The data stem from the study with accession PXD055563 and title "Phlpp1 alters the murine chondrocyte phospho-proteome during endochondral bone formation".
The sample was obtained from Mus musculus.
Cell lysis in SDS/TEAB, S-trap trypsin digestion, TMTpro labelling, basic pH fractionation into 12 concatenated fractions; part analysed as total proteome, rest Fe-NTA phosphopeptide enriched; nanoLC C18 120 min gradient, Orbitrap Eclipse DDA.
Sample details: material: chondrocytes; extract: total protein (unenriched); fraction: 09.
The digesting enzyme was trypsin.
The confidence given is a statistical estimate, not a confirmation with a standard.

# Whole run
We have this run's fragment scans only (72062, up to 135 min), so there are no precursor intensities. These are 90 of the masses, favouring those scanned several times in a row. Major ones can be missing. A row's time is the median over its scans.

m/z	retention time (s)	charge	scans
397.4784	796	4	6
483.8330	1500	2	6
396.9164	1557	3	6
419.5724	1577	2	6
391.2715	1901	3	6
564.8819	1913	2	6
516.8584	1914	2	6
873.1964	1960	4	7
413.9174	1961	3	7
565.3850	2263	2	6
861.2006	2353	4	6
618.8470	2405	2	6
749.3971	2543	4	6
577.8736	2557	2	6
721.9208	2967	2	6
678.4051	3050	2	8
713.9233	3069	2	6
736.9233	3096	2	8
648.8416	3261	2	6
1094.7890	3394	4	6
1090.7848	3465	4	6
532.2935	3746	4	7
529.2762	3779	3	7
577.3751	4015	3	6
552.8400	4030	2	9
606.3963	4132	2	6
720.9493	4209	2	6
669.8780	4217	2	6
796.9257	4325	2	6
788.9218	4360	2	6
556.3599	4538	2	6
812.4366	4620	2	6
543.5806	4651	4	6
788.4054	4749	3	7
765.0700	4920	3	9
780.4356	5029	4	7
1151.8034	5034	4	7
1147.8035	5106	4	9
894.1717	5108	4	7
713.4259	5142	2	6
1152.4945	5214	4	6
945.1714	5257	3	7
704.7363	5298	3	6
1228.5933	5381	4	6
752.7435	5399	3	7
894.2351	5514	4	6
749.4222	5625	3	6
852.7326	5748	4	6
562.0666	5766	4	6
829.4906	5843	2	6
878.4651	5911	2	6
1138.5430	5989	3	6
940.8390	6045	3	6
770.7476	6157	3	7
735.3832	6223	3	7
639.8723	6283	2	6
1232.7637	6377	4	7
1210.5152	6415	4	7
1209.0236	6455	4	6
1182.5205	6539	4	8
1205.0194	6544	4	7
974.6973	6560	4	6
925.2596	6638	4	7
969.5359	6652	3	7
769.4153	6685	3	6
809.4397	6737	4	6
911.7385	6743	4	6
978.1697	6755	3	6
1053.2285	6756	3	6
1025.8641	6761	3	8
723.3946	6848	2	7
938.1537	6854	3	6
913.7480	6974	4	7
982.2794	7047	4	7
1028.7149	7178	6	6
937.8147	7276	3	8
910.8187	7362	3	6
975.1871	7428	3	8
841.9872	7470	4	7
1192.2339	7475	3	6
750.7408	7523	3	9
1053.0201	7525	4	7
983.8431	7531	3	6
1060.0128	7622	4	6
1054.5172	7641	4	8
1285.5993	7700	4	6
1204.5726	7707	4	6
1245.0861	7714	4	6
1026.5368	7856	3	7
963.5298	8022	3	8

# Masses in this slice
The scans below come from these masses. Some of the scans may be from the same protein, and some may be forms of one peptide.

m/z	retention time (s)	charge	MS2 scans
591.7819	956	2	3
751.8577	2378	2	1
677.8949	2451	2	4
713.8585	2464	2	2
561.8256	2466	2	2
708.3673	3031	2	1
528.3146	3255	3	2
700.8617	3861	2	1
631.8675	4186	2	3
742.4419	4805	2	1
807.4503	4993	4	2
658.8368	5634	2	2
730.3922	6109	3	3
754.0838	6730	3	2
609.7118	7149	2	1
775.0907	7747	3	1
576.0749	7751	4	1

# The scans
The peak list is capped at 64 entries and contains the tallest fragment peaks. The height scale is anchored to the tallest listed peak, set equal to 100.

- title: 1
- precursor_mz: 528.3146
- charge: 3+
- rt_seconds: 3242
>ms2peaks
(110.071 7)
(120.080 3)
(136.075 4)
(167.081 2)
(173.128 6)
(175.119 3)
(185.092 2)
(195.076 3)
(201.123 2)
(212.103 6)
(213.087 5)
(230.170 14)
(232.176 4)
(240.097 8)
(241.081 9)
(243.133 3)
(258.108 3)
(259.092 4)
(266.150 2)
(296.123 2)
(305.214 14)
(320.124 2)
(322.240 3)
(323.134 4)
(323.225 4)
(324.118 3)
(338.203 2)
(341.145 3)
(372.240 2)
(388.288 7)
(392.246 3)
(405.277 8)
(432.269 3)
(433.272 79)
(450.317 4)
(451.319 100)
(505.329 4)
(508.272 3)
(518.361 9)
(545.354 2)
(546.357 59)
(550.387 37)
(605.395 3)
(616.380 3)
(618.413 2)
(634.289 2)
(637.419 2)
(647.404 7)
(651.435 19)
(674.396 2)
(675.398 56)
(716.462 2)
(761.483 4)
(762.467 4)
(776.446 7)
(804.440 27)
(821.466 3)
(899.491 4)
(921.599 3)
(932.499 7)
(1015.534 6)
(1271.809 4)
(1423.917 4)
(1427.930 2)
Identified fragments: 173.128: int(TV-CO) | 201.123: int(TV) | 240.097: int(EQ-H2O) | 241.081: int(EE-H2O) | 243.133: int(IE) | 258.108: int(EQ) | 259.092: int(EE) | 305.214: cleaved tag | 405.277: a1 | 433.272: b1 | 451.319: y1 | 518.361: a2 | 546.357: b2 | 550.387: y2 | 647.404: a3 | 651.435: y3 | 675.398: b3 | 761.483: y4-H2O | 762.467: y4-NH3 | 776.446: a4 | 804.440: b4 | 932.499: b5 | 1015.534: b6-H2O
Shortlist: {"[+304.2071]-QIEEQTVK[+304.2071]": "firm"}
Protein: Radixin (Rdx, P26043)

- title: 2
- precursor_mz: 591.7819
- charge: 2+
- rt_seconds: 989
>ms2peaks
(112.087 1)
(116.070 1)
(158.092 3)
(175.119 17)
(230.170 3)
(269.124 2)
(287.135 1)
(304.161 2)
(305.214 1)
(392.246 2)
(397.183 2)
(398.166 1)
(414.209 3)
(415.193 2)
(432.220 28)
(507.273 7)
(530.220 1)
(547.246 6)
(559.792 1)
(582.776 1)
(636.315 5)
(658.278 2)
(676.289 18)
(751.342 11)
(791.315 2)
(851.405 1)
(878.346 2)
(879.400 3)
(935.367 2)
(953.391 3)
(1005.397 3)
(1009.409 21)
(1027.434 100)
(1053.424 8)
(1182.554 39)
Identified fragments: 112.087: imm(R-NH3) | 158.092: y1-NH3 | 175.119: y1 | 287.135: y2-NH3 | 304.161: y2 | 305.214: cleaved tag | 392.246: b1 | 414.209: y3-H2O | 415.193: y3-NH3 | 432.220: y3 | 507.273: b2 | 530.220: y4-NH3 | 547.246: y4 | 582.776: p-H2O(2+) | 636.315: b3 | 658.278: y5-H2O | 676.289: y5 | 751.342: b4 | 791.315: y6 | 851.405: a5 | 879.400: b5 | 1182.554: p
Shortlist: {"[+304.2071]-SDEDQER": "firm"}
Protein: Peptidyl-prolyl cis-trans isomerase FKBP10 (Fkbp10, Q61576)

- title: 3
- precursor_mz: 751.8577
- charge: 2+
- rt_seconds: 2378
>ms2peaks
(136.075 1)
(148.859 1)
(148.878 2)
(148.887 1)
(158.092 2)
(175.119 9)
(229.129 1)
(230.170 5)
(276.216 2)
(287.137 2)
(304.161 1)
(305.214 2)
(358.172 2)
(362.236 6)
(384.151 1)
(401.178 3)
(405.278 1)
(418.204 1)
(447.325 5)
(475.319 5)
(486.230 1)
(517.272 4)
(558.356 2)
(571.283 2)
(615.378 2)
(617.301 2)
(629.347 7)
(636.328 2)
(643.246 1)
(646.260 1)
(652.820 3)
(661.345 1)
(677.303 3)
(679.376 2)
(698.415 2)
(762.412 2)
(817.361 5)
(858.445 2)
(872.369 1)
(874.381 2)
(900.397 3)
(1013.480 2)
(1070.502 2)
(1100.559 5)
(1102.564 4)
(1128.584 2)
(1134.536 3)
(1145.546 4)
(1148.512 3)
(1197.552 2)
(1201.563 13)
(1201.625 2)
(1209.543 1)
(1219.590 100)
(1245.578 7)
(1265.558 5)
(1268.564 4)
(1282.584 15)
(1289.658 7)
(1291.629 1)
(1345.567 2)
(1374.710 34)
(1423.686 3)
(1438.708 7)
Identified fragments: 158.092: y1-NH3 | 175.119: y1 | 287.137: y2-NH3 | 304.161: y2 | 305.214: cleaved tag | 362.236: b1 | 401.178: y3-NH3 | 418.204: y3 | 447.325: a2 | 475.319: b2 | 517.272: y4 | 558.356: b3-CH4SO | 615.378: b4-CH4SO | 677.303: y5 | 679.376: b4 | 762.412: b5-CH4SO | 817.361: y7-CH4SO
Shortlist: {"[+304.2071]-GLM[+15.9949]GM[+15.9949]C[+57.0215]VNER": "good"}
Protein: Peptidyl-prolyl cis-trans isomerase FKBP10 (Fkbp10, Q61576)

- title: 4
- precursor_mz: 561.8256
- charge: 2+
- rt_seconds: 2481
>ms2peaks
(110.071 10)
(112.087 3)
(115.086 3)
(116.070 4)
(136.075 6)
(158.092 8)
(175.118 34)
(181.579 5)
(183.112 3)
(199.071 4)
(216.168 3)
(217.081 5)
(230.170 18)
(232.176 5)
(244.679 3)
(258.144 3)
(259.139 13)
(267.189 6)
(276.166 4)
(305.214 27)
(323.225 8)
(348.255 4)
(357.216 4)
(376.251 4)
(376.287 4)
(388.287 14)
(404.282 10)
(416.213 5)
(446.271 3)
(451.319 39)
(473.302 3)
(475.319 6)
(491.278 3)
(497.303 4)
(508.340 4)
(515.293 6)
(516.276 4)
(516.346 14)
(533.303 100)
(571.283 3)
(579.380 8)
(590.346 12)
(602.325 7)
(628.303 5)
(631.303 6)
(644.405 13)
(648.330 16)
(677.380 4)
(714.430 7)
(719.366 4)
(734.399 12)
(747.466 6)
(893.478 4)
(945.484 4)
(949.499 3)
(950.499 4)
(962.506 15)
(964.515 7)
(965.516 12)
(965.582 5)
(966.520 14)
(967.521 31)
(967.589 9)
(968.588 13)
Identified fragments: 112.087: imm(R-NH3) | 158.092: y1-NH3 | 175.118: y1 | 258.144: int(SGI) | 259.139: y2-NH3 | 276.166: y2 | 305.214: cleaved tag | 376.287: a1 | 404.282: b1 | 446.271: y4 | 475.319: b2 | 515.293: y5-H2O | 516.276: y5-NH3 | 533.303: y5 | 590.346: b3 | 631.303: y6-NH3 | 648.330: y6 | 677.380: b4 | 719.366: y7 | 734.399: b5
Shortlist: {"[+304.2071]-VAN[+0.9840]SGITR": "firm"}
Protein: T-complex protein 1 subunit delta (Cct4, P80315)

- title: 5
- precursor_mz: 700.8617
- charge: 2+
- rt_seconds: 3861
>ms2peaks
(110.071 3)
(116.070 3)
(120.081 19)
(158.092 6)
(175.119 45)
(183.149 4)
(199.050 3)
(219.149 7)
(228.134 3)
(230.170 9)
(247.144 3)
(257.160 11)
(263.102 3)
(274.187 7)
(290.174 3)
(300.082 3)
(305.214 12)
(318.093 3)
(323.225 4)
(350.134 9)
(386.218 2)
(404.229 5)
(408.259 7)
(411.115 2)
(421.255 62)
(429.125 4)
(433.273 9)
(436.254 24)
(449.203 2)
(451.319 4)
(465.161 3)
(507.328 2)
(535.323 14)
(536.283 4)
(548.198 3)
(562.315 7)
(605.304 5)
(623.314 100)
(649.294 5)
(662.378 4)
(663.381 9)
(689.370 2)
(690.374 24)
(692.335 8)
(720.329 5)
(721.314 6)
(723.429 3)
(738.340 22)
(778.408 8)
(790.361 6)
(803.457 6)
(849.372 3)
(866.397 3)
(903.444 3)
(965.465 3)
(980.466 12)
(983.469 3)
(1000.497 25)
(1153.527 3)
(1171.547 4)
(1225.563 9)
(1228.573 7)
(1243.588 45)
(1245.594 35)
Identified fragments: 120.081: imm(F) | 158.092: y1-NH3 | 175.119: y1 | 219.149: int(FV-CO) | 228.134: int(VQ) | 247.144: int(FV) | 257.160: y2-NH3 | 263.102: int(DF) | 274.187: y2 | 300.082: int(N[+0.9840]SD-H2O) | 305.214: cleaved tag | 318.093: int(N[+0.9840]SD) | 350.134: int(SDF) | 404.229: y3-NH3 | 408.259: a1 | 421.255: y3 | 436.254: b1 | 449.203: int(SDFV) | 465.161: int(N[+0.9840]SDF) | 507.328: a2 | 535.323: b2 | 536.283: y4 | 605.304: y5-H2O | 623.314: y5 | 663.381: b3 | 720.329: y6-H2O | 721.314: y6-NH3 | 738.340: y6 | 778.408: b4 | 849.372: y7-NH3 | 866.397: y7 | 965.465: y8 | 980.466: b6
Shortlist: {"[+304.2071]-MVQN[+0.9840]SDFVR": "firm"}
Protein: Peptidyl-prolyl cis-trans isomerase FKBP10 (Fkbp10, Q61576)

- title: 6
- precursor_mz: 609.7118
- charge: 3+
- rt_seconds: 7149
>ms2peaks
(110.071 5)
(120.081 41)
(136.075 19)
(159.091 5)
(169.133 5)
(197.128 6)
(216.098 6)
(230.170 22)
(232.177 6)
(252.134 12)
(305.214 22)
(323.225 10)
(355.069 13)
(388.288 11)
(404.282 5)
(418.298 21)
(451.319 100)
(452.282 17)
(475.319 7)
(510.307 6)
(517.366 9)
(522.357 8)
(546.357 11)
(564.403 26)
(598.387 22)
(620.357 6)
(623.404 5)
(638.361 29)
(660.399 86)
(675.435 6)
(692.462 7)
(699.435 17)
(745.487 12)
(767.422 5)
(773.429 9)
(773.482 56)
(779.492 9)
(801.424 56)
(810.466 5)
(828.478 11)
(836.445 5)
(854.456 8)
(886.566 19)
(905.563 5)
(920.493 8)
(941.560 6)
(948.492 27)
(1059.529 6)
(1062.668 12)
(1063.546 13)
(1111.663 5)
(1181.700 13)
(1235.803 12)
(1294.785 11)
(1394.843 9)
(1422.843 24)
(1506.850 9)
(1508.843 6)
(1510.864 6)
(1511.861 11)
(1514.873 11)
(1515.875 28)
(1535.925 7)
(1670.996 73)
Identified fragments: 120.081: imm(F) | 305.214: cleaved tag | 418.298: b1 | 451.319: y1 | 475.319: b2 | 546.357: b3 | 598.387: y2 | 660.399: b4 | 699.435: y3 | 745.487: a5 | 773.482: b5 | 810.466: y4-H2O | 828.478: y4 | 886.566: b6 | 941.560: y5 | 1111.663: b8-NH3
Shortlist: {"[+304.2071]-LGANILLETFK[+304.2071]": "firm"}
Protein: Fanconi anemia group I protein homolog (Fanci, Q8K368)

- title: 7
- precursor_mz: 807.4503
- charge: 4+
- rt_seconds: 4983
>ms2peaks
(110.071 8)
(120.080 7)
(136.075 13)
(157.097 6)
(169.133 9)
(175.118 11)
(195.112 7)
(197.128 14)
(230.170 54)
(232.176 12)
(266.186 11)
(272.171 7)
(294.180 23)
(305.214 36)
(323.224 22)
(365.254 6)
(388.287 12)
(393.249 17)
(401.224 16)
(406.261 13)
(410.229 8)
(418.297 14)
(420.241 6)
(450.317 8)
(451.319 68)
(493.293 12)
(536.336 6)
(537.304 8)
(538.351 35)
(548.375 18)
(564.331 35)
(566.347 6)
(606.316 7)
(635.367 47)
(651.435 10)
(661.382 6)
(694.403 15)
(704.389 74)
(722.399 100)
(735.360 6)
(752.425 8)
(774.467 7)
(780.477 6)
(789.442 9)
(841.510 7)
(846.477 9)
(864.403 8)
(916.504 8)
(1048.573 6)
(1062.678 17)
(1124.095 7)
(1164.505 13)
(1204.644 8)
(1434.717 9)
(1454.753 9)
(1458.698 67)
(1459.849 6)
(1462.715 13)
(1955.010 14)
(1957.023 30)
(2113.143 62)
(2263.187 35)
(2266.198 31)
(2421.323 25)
Identified fragments: 169.133: int(PV-CO) | 195.112: int(PP) | 197.128: int(PV) | 294.180: int(PPV) | 305.214: cleaved tag | 393.249: int(PPVV) | 406.261: b1 | 451.319: y1 | 493.293: b2 | 536.336: a3 | 538.351: y2 | 564.331: b3 | 635.367: b4 | 651.435: y3 | 694.403: a5 | 704.389: b5-H2O | 722.399: b5 | 780.477: y4 | 916.504: b7 | 2113.143: y16
Shortlist: {"[+304.2071]-TSAASPPVVPSAEQPRPIVEEELSK[+304.2071]": "firm"}
Protein: Protein phosphatase inhibitor 2 (Ppp1r2, Q9DCL8)

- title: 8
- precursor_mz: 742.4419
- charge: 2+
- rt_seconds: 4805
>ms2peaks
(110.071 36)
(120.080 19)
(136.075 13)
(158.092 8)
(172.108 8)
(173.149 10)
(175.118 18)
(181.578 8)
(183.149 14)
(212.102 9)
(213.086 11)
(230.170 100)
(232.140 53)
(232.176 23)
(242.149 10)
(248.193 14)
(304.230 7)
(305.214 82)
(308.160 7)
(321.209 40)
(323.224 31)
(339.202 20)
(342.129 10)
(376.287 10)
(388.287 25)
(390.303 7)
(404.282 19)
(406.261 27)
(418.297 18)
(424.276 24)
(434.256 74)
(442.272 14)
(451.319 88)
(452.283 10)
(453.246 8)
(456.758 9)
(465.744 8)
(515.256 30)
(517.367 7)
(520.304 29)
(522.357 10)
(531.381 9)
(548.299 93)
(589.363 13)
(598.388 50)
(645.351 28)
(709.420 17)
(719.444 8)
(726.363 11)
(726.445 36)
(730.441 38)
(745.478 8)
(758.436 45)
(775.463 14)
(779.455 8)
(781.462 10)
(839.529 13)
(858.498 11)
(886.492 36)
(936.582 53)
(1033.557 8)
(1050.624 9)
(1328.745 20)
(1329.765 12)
Identified fragments: 120.080: imm(F) | 212.102: int(NP) | 242.149: int(LQ) | 305.214: cleaved tag | 339.202: int(PLQ) | 406.261: a1 | 434.256: b1 | 451.319: y1 | 453.246: int(NPLQ) | 520.304: a2 | 548.299: b2 | 598.388: y2 | 645.351: b3 | 709.420: y3-NH3 | 726.445: y3 | 730.441: a4 | 758.436: b4 | 839.529: y4 | 858.498: a5 | 886.492: b5 | 936.582: y5 | 1033.557: b6 | 1050.624: y6
Shortlist: {"[+304.2071]-ENPLQFK[+304.2071]": "firm"}
Protein: Radixin (Rdx, P26043)

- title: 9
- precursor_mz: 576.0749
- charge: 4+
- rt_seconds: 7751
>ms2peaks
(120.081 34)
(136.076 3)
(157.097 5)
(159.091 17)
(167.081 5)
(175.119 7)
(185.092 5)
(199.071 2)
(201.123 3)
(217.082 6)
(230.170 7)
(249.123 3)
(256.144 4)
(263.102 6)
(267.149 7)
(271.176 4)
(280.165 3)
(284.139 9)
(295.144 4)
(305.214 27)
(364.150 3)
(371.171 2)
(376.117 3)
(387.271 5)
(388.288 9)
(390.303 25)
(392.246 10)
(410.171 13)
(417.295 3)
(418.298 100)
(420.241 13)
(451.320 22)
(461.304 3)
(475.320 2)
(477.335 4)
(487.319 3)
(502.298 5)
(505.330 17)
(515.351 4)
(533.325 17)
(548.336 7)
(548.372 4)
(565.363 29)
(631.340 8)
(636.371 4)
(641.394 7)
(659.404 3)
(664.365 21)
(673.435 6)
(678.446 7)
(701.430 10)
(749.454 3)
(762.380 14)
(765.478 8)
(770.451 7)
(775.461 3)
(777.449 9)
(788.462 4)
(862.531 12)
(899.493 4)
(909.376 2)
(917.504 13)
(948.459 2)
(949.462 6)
Identified fragments: 120.081: imm(F) | 157.097: int(PS-CO) | 159.091: imm(W) | 167.081: int(PS-H2O) | 185.092: int(PS) | 199.071: int(SE-H2O) | 201.123: int(SL) | 217.082: int(SE) | 256.144: int(PW-CO) | 263.102: int(FD) | 267.149: int(FF-CO) | 284.139: int(PW) | 295.144: int(FF) | 305.214: cleaved tag | 364.150: int(SEF) | 371.171: int(PWS) | 390.303: a1 | 410.171: int(FFD) | 418.298: b1 | 451.320: y1 | 515.351: b2 | 548.336: y2-NH3 | 565.363: y2 | 673.435: a3 | 678.446: y3 | 701.430: b3 | 765.478: y4 | 770.451: b4-H2O | 788.462: b4 | 862.531: y5 | 899.493: b5-H2O | 917.504: b5
Shortlist: {"[+304.2071]-IPWSEFFDLPSLNK[+304.2071]": "firm"}
Protein: GDP-fucose protein O-fucosyltransferase 2 (Pofut2, Q8VHI3)

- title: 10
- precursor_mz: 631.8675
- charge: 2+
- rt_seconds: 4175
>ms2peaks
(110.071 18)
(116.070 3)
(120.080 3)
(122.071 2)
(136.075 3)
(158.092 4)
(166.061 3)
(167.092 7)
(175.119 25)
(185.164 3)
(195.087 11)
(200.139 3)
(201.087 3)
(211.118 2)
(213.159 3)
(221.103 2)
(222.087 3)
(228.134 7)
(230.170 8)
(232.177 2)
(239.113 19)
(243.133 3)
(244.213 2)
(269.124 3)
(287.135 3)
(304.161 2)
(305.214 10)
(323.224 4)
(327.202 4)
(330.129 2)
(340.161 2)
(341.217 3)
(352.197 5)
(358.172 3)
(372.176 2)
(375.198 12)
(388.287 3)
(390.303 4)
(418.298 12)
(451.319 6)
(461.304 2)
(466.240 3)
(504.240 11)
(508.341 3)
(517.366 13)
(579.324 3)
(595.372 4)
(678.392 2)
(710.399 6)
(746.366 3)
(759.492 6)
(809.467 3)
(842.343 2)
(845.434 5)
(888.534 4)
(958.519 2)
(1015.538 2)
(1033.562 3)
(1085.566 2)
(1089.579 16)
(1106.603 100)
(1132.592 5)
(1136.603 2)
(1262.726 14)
Identified fragments: 158.092: y1-NH3 | 175.119: y1 | 287.135: y2-NH3 | 304.161: y2 | 305.214: cleaved tag | 330.129: int(EEA) | 358.172: y3-NH3 | 372.176: int(IEE) | 375.198: y3 | 390.303: a1 | 418.298: b1 | 504.240: y4 | 517.366: b2 | 746.366: y6 | 759.492: b4 | 845.434: y7 | 888.534: b5 | 1262.726: p
Shortlist: {"[+304.2071]-LVIEEAER": "firm"}
Protein: T-complex protein 1 subunit delta (Cct4, P80315)

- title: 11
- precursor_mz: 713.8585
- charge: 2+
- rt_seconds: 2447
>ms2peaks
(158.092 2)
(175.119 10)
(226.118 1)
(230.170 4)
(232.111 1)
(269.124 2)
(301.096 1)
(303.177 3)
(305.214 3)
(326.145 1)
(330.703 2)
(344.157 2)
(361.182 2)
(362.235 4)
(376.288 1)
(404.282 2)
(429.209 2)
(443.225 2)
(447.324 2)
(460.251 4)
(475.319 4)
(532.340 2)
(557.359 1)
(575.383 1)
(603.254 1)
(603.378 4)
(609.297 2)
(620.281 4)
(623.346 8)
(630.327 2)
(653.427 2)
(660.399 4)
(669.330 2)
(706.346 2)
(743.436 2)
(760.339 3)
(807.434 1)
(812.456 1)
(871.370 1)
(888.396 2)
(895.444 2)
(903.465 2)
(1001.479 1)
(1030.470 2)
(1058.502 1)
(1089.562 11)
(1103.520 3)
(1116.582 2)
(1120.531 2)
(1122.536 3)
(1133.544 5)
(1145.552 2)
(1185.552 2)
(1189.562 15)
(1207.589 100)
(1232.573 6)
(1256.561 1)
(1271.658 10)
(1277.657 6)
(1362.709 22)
Identified fragments: 158.092: y1-NH3 | 175.119: y1 | 305.214: cleaved tag | 344.157: y3-NH3 | 361.182: y3 | 362.235: b1 | 443.225: y4-NH3 | 447.324: a2 | 460.251: y4 | 475.319: b2 | 575.383: a3 | 603.254: y5-NH3 | 603.378: b3 | 620.281: y5 | 660.399: b4 | 743.436: b5-CH4SO | 760.339: y7-CH4SO | 807.434: b5 | 888.396: y8-CH4SO | 903.465: b6-CH4SO | 1001.479: y9-CH4SO
Shortlist: {"[+304.2071]-GLQGM[+15.9949]C[+57.0215]VGER": "firm"}
Protein: Peptidyl-prolyl cis-trans isomerase FKBP10 (Fkbp10, Q61576)

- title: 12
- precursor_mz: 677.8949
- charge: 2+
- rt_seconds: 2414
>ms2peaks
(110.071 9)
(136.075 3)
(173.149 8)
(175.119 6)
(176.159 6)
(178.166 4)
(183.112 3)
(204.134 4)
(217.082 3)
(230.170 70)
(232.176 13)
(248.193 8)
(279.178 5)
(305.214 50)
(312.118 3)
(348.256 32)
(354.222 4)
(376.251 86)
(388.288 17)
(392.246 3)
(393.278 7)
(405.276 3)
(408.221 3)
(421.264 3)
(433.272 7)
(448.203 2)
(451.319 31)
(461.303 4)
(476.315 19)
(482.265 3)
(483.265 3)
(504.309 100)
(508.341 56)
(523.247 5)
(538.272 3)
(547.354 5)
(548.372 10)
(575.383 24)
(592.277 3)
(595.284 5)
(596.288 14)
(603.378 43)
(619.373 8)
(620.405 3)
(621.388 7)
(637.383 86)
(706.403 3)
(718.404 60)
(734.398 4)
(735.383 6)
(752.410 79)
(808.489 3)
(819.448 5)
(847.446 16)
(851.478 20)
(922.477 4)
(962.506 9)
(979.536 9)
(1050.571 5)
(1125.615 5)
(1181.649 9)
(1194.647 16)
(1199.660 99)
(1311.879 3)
Identified fragments: 305.214: cleaved tag | 348.256: a1 | 376.251: b1 | 451.319: y1 | 476.315: a2 | 504.309: b2 | 508.341: y2 | 575.383: a3 | 603.378: b3 | 619.373: y3-H2O | 637.383: y3 | 718.404: b4 | 734.398: y4-H2O | 735.383: y4-NH3 | 752.410: y4 | 819.448: a5 | 847.446: b5 | 851.478: y5 | 962.506: y6-NH3 | 979.536: y6
Shortlist: {"[+304.2071]-AQVN[+0.9840]EGK[+304.2071]": "firm"}
Protein: Peptidyl-prolyl cis-trans isomerase FKBP10 (Fkbp10, Q61576)

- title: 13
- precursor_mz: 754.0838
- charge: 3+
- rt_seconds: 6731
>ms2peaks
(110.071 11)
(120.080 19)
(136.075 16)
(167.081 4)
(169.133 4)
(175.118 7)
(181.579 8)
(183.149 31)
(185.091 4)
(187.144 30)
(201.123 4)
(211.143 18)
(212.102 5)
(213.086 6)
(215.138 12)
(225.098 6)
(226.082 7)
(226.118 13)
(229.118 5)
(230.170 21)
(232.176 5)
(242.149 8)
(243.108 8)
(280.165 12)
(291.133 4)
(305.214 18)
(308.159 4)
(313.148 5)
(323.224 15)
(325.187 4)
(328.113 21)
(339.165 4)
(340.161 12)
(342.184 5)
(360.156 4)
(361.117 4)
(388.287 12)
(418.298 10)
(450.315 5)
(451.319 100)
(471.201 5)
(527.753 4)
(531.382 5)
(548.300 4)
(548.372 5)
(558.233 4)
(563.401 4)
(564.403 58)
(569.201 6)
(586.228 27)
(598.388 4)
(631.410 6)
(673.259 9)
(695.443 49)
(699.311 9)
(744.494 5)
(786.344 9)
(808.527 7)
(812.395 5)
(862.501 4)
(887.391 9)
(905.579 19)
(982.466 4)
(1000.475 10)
Identified fragments: 187.144: a2 | 215.138: b2 | 305.214: cleaved tag | 313.148: int(SPQ) | 325.187: int(NPL) | 340.161: int(PQN) | 342.184: int(PLM) | 360.156: int(MDI) | 361.117: int(NMD) | 451.319: y1 | 471.201: int(PQNM) | 564.403: y2 | 586.228: int(PQNMD) | 695.443: y3 | 699.311: int(PQNMDI) | 808.527: y4 | 887.391: b8 | 905.579: y5 | 982.466: b9-H2O | 1000.475: b9
Shortlist: {"TISPQNMDILQNPLMIK[+304.2071]": "firm"}
Protein: Alpha-N-acetylgalactosaminidase (Naga, Q9QWR8)

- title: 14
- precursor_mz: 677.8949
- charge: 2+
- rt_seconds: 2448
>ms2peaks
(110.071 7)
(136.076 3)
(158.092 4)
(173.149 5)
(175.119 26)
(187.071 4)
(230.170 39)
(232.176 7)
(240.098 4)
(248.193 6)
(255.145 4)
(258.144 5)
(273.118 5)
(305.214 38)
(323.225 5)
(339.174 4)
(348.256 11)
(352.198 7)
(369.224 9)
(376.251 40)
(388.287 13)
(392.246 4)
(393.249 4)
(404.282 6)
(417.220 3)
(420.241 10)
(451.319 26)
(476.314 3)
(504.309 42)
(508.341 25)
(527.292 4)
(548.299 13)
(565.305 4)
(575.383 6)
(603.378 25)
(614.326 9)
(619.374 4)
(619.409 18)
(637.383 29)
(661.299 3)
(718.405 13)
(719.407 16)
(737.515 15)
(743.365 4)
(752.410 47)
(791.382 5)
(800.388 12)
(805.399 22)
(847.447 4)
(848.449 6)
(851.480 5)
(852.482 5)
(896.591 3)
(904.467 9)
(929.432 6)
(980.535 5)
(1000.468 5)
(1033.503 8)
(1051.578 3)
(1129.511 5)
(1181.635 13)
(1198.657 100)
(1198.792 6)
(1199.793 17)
The same precursor as scan 12. Shared peaks include that scan's b3, b4, b5, y1, y2, y3, y4 and y5.
Identified fragments: 305.214: cleaved tag | 348.256: a1 | 376.251: b1 | 451.319: y1 | 476.314: a2 | 504.309: b2 | 508.341: y2 | 575.383: a3 | 603.378: b3 | 619.374: y3-H2O | 637.383: y3 | 718.405: b4 | 752.410: y4 | 847.447: b5 | 851.480: y5 | 904.467: b6
Shortlist: {"[+304.2071]-AQVN[+0.9840]EGK[+304.2071]": "firm"}
Protein: Peptidyl-prolyl cis-trans isomerase FKBP10 (Fkbp10, Q61576)

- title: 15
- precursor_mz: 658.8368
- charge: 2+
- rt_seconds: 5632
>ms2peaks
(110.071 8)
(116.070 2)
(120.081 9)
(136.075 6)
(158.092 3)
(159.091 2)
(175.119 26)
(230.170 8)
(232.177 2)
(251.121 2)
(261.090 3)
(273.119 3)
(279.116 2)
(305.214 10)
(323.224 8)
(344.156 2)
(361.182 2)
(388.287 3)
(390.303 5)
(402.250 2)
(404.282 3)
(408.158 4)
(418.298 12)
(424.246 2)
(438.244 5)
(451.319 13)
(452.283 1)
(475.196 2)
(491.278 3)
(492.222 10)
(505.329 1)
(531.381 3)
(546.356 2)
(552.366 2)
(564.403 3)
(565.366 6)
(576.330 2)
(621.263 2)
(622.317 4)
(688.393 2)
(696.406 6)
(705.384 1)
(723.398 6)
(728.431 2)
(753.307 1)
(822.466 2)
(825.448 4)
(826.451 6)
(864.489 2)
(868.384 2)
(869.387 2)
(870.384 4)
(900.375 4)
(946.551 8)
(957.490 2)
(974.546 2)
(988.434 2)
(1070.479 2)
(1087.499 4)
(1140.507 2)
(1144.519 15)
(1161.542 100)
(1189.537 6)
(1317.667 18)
Identified fragments: 120.081: imm(F) | 158.092: y1-NH3 | 175.119: y1 | 273.119: y2-NH3 | 305.214: cleaved tag | 344.156: y3-NH3 | 361.182: y3 | 390.303: a1 | 408.158: int(FME) | 418.298: b1 | 475.196: y4-NH3 | 492.222: y4 | 565.366: b2 | 621.263: y5 | 696.406: b3 | 825.448: b4
Shortlist: {"[+304.2071]-LFMEMADR": "firm"}
Protein: Alpha-N-acetylgalactosaminidase (Naga, Q9QWR8)

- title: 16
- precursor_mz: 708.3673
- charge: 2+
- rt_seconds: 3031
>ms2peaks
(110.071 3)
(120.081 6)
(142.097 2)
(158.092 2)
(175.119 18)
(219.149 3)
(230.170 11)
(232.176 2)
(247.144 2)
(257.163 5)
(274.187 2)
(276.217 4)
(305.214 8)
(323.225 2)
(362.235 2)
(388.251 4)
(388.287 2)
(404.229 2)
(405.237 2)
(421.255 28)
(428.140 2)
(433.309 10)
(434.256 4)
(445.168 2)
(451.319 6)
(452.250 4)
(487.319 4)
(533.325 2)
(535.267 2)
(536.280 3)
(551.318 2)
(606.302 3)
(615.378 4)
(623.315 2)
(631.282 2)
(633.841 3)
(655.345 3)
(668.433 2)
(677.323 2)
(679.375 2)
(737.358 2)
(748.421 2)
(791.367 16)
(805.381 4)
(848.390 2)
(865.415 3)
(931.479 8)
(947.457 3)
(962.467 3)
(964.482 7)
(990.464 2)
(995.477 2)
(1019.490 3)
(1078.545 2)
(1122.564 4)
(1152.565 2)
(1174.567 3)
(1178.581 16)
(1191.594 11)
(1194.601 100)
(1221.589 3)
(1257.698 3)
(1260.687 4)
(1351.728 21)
Against scan 5, this peptide measures about 15.01 Da heavier. Shared peaks include that scan's y1, y2, y3, y4 and y5. Moved by the same mass: that scan's b6 to 995.477.
Identified fragments: 120.081: imm(F) | 158.092: y1-NH3 | 175.119: y1 | 257.163: y2-NH3 | 274.187: y2 | 305.214: cleaved tag | 404.229: y3-NH3 | 421.255: y3 | 445.168: int(QNSD) | 452.250: b1 | 487.319: b2-CH4SO | 536.280: y4 | 551.318: b2 | 615.378: b3-CH4SO | 623.315: y5 | 679.375: b3 | 737.358: y6 | 848.390: y7-NH3 | 865.415: y7 | 931.479: b6-CH4SO | 947.457: y8-NH3 | 964.482: y8 | 995.477: b6 | 1078.545: b7-CH4SO
Shortlist: {"[+304.2071]-M[+15.9949]VQNSDFVR": "firm"}
Protein: Peptidyl-prolyl cis-trans isomerase FKBP10 (Fkbp10, Q61576)

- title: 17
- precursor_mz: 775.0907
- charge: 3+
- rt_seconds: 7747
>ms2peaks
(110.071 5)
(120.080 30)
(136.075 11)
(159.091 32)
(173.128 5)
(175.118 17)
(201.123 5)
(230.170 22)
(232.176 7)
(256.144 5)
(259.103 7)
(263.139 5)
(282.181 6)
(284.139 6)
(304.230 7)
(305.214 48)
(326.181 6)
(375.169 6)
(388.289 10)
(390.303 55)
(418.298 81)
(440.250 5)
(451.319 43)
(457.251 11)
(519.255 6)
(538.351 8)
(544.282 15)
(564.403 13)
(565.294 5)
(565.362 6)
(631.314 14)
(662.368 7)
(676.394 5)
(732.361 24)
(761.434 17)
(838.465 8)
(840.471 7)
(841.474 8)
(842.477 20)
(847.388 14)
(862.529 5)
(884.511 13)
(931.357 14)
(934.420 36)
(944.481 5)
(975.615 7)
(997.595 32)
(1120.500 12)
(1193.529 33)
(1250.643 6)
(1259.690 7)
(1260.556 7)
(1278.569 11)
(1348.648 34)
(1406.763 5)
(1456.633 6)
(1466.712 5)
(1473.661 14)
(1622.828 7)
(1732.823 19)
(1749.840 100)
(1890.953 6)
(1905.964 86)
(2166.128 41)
Against scan 9, the neutral mass is about 21.98 Da heavier. Shared peaks include that scan's b1, y1, y2 and y5.
Identified fragments: 120.080: imm(F) | 159.091: imm(W) | 305.214: cleaved tag | 390.303: a1 | 418.298: b1 | 451.319: y1 | 565.362: y2 | 862.529: y5 | 944.481: y13-H2O(2+) | 975.615: y6 | 1259.690: y8 | 1348.648: b8 | 1406.763: y9 | 1622.828: y11 | 1905.964: y13
Shortlist: {"[+304.2071]-IPWSEFFDLPSLNK[+304.2071] with a sodium ion in place of a proton (+21.982 Da) (unlocalised)": "good"}
Protein: GDP-fucose protein O-fucosyltransferase 2 (Pofut2, Q8VHI3)

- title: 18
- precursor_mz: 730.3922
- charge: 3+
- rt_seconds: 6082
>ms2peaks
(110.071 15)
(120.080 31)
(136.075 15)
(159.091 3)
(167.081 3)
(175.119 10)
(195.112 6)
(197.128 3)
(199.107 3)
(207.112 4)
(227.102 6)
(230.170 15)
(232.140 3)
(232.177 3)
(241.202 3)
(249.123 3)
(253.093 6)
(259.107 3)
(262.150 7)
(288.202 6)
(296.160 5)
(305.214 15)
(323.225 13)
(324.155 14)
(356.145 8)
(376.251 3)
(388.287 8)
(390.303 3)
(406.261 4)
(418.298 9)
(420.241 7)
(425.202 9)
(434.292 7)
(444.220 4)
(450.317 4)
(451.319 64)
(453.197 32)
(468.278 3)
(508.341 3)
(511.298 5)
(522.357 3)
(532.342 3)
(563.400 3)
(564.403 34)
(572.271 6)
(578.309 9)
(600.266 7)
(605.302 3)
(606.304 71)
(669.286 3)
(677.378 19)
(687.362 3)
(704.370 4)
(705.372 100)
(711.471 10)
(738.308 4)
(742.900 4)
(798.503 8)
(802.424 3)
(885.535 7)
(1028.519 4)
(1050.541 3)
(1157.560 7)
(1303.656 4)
Identified fragments: 120.080: imm(F) | 195.112: int(PP) | 197.128: int(VP) | 199.107: int(PE-CO) | 227.102: int(PE) | 305.214: cleaved tag | 324.155: int(PPE) | 356.145: int(PEE) | 420.241: b1 | 434.292: y1-NH3 | 451.319: y1 | 453.197: int(PPEE) | 564.403: y2 | 578.309: a3 | 600.266: int(PPEEF) | 606.304: b3 | 677.378: a4 | 687.362: b4-H2O | 705.372: b4 | 711.471: y3 | 742.900: y10(2+) | 798.503: y4 | 802.424: b5 | 885.535: y5 | 1028.519: b7 | 1157.560: b8
Shortlist: {"[+304.2071]-DGEVPPEEFSSFIK[+304.2071]": "firm"}
Protein: Peptidyl-prolyl cis-trans isomerase FKBP10 (Fkbp10, Q61576)

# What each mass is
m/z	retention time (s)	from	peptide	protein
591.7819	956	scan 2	[+304.2071]-SDEDQER	Fkbp10
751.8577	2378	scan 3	[+304.2071]-GLM[+15.9949]GM[+15.9949]C[+57.0215]VNER	Fkbp10
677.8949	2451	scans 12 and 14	[+304.2071]-AQVN[+0.9840]EGK[+304.2071]	Fkbp10
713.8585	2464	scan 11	[+304.2071]-GLQGM[+15.9949]C[+57.0215]VGER	Fkbp10
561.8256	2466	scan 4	[+304.2071]-VAN[+0.9840]SGITR	Cct4
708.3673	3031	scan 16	[+304.2071]-M[+15.9949]VQNSDFVR	Fkbp10
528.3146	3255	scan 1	[+304.2071]-QIEEQTVK[+304.2071]	Rdx
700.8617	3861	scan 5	[+304.2071]-MVQN[+0.9840]SDFVR	Fkbp10
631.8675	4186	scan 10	[+304.2071]-LVIEEAER	Cct4
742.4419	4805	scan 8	[+304.2071]-ENPLQFK[+304.2071]	Rdx
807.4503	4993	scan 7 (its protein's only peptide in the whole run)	[+304.2071]-TSAASPPVVPSAEQPRPIVEEELSK[+304.2071]	Ppp1r2 (rests on one peptide)
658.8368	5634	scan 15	[+304.2071]-LFMEMADR	Naga
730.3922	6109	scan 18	[+304.2071]-DGEVPPEEFSSFIK[+304.2071]	Fkbp10
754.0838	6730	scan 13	TISPQNMDILQNPLMIK[+304.2071]	Naga
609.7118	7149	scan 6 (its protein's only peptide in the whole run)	[+304.2071]-LGANILLETFK[+304.2071]	Fanci (rests on one peptide)
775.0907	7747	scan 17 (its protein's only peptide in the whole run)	[+304.2071]-IPWSEFFDLPSLNK[+304.2071] with a sodium ion in place of a proton (+21.982 Da); the site is not settled	Pofut2 (rests on one peptide)
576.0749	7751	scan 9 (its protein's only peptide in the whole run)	[+304.2071]-IPWSEFFDLPSLNK[+304.2071]	Pofut2 (rests on one peptide)

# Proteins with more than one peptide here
- Scans 1 and 8: 2 peptides of Radixin (Rdx, P26043). These scans cover residues 73-79 and 353-360 of its 583 residues.
- Scans 2, 3, 5, 11, 12, 14, 16 and 18: 6 peptides of Peptidyl-prolyl cis-trans isomerase FKBP10 (Fkbp10, Q61576). These scans cover residues 104-113, 169-177, 441-450, 513-533 and 570-576 of its 581 residues.
- Scans 4 and 10: 2 peptides of T-complex protein 1 subunit delta (Cct4, P80315). These scans cover residues 233-240 and 396-403 of its 539 residues.
- Scans 13 and 15: 2 peptides of Alpha-N-acetylgalactosaminidase (Naga, Q9QWR8). These scans cover residues 54-61 and 288-304 of its 415 residues.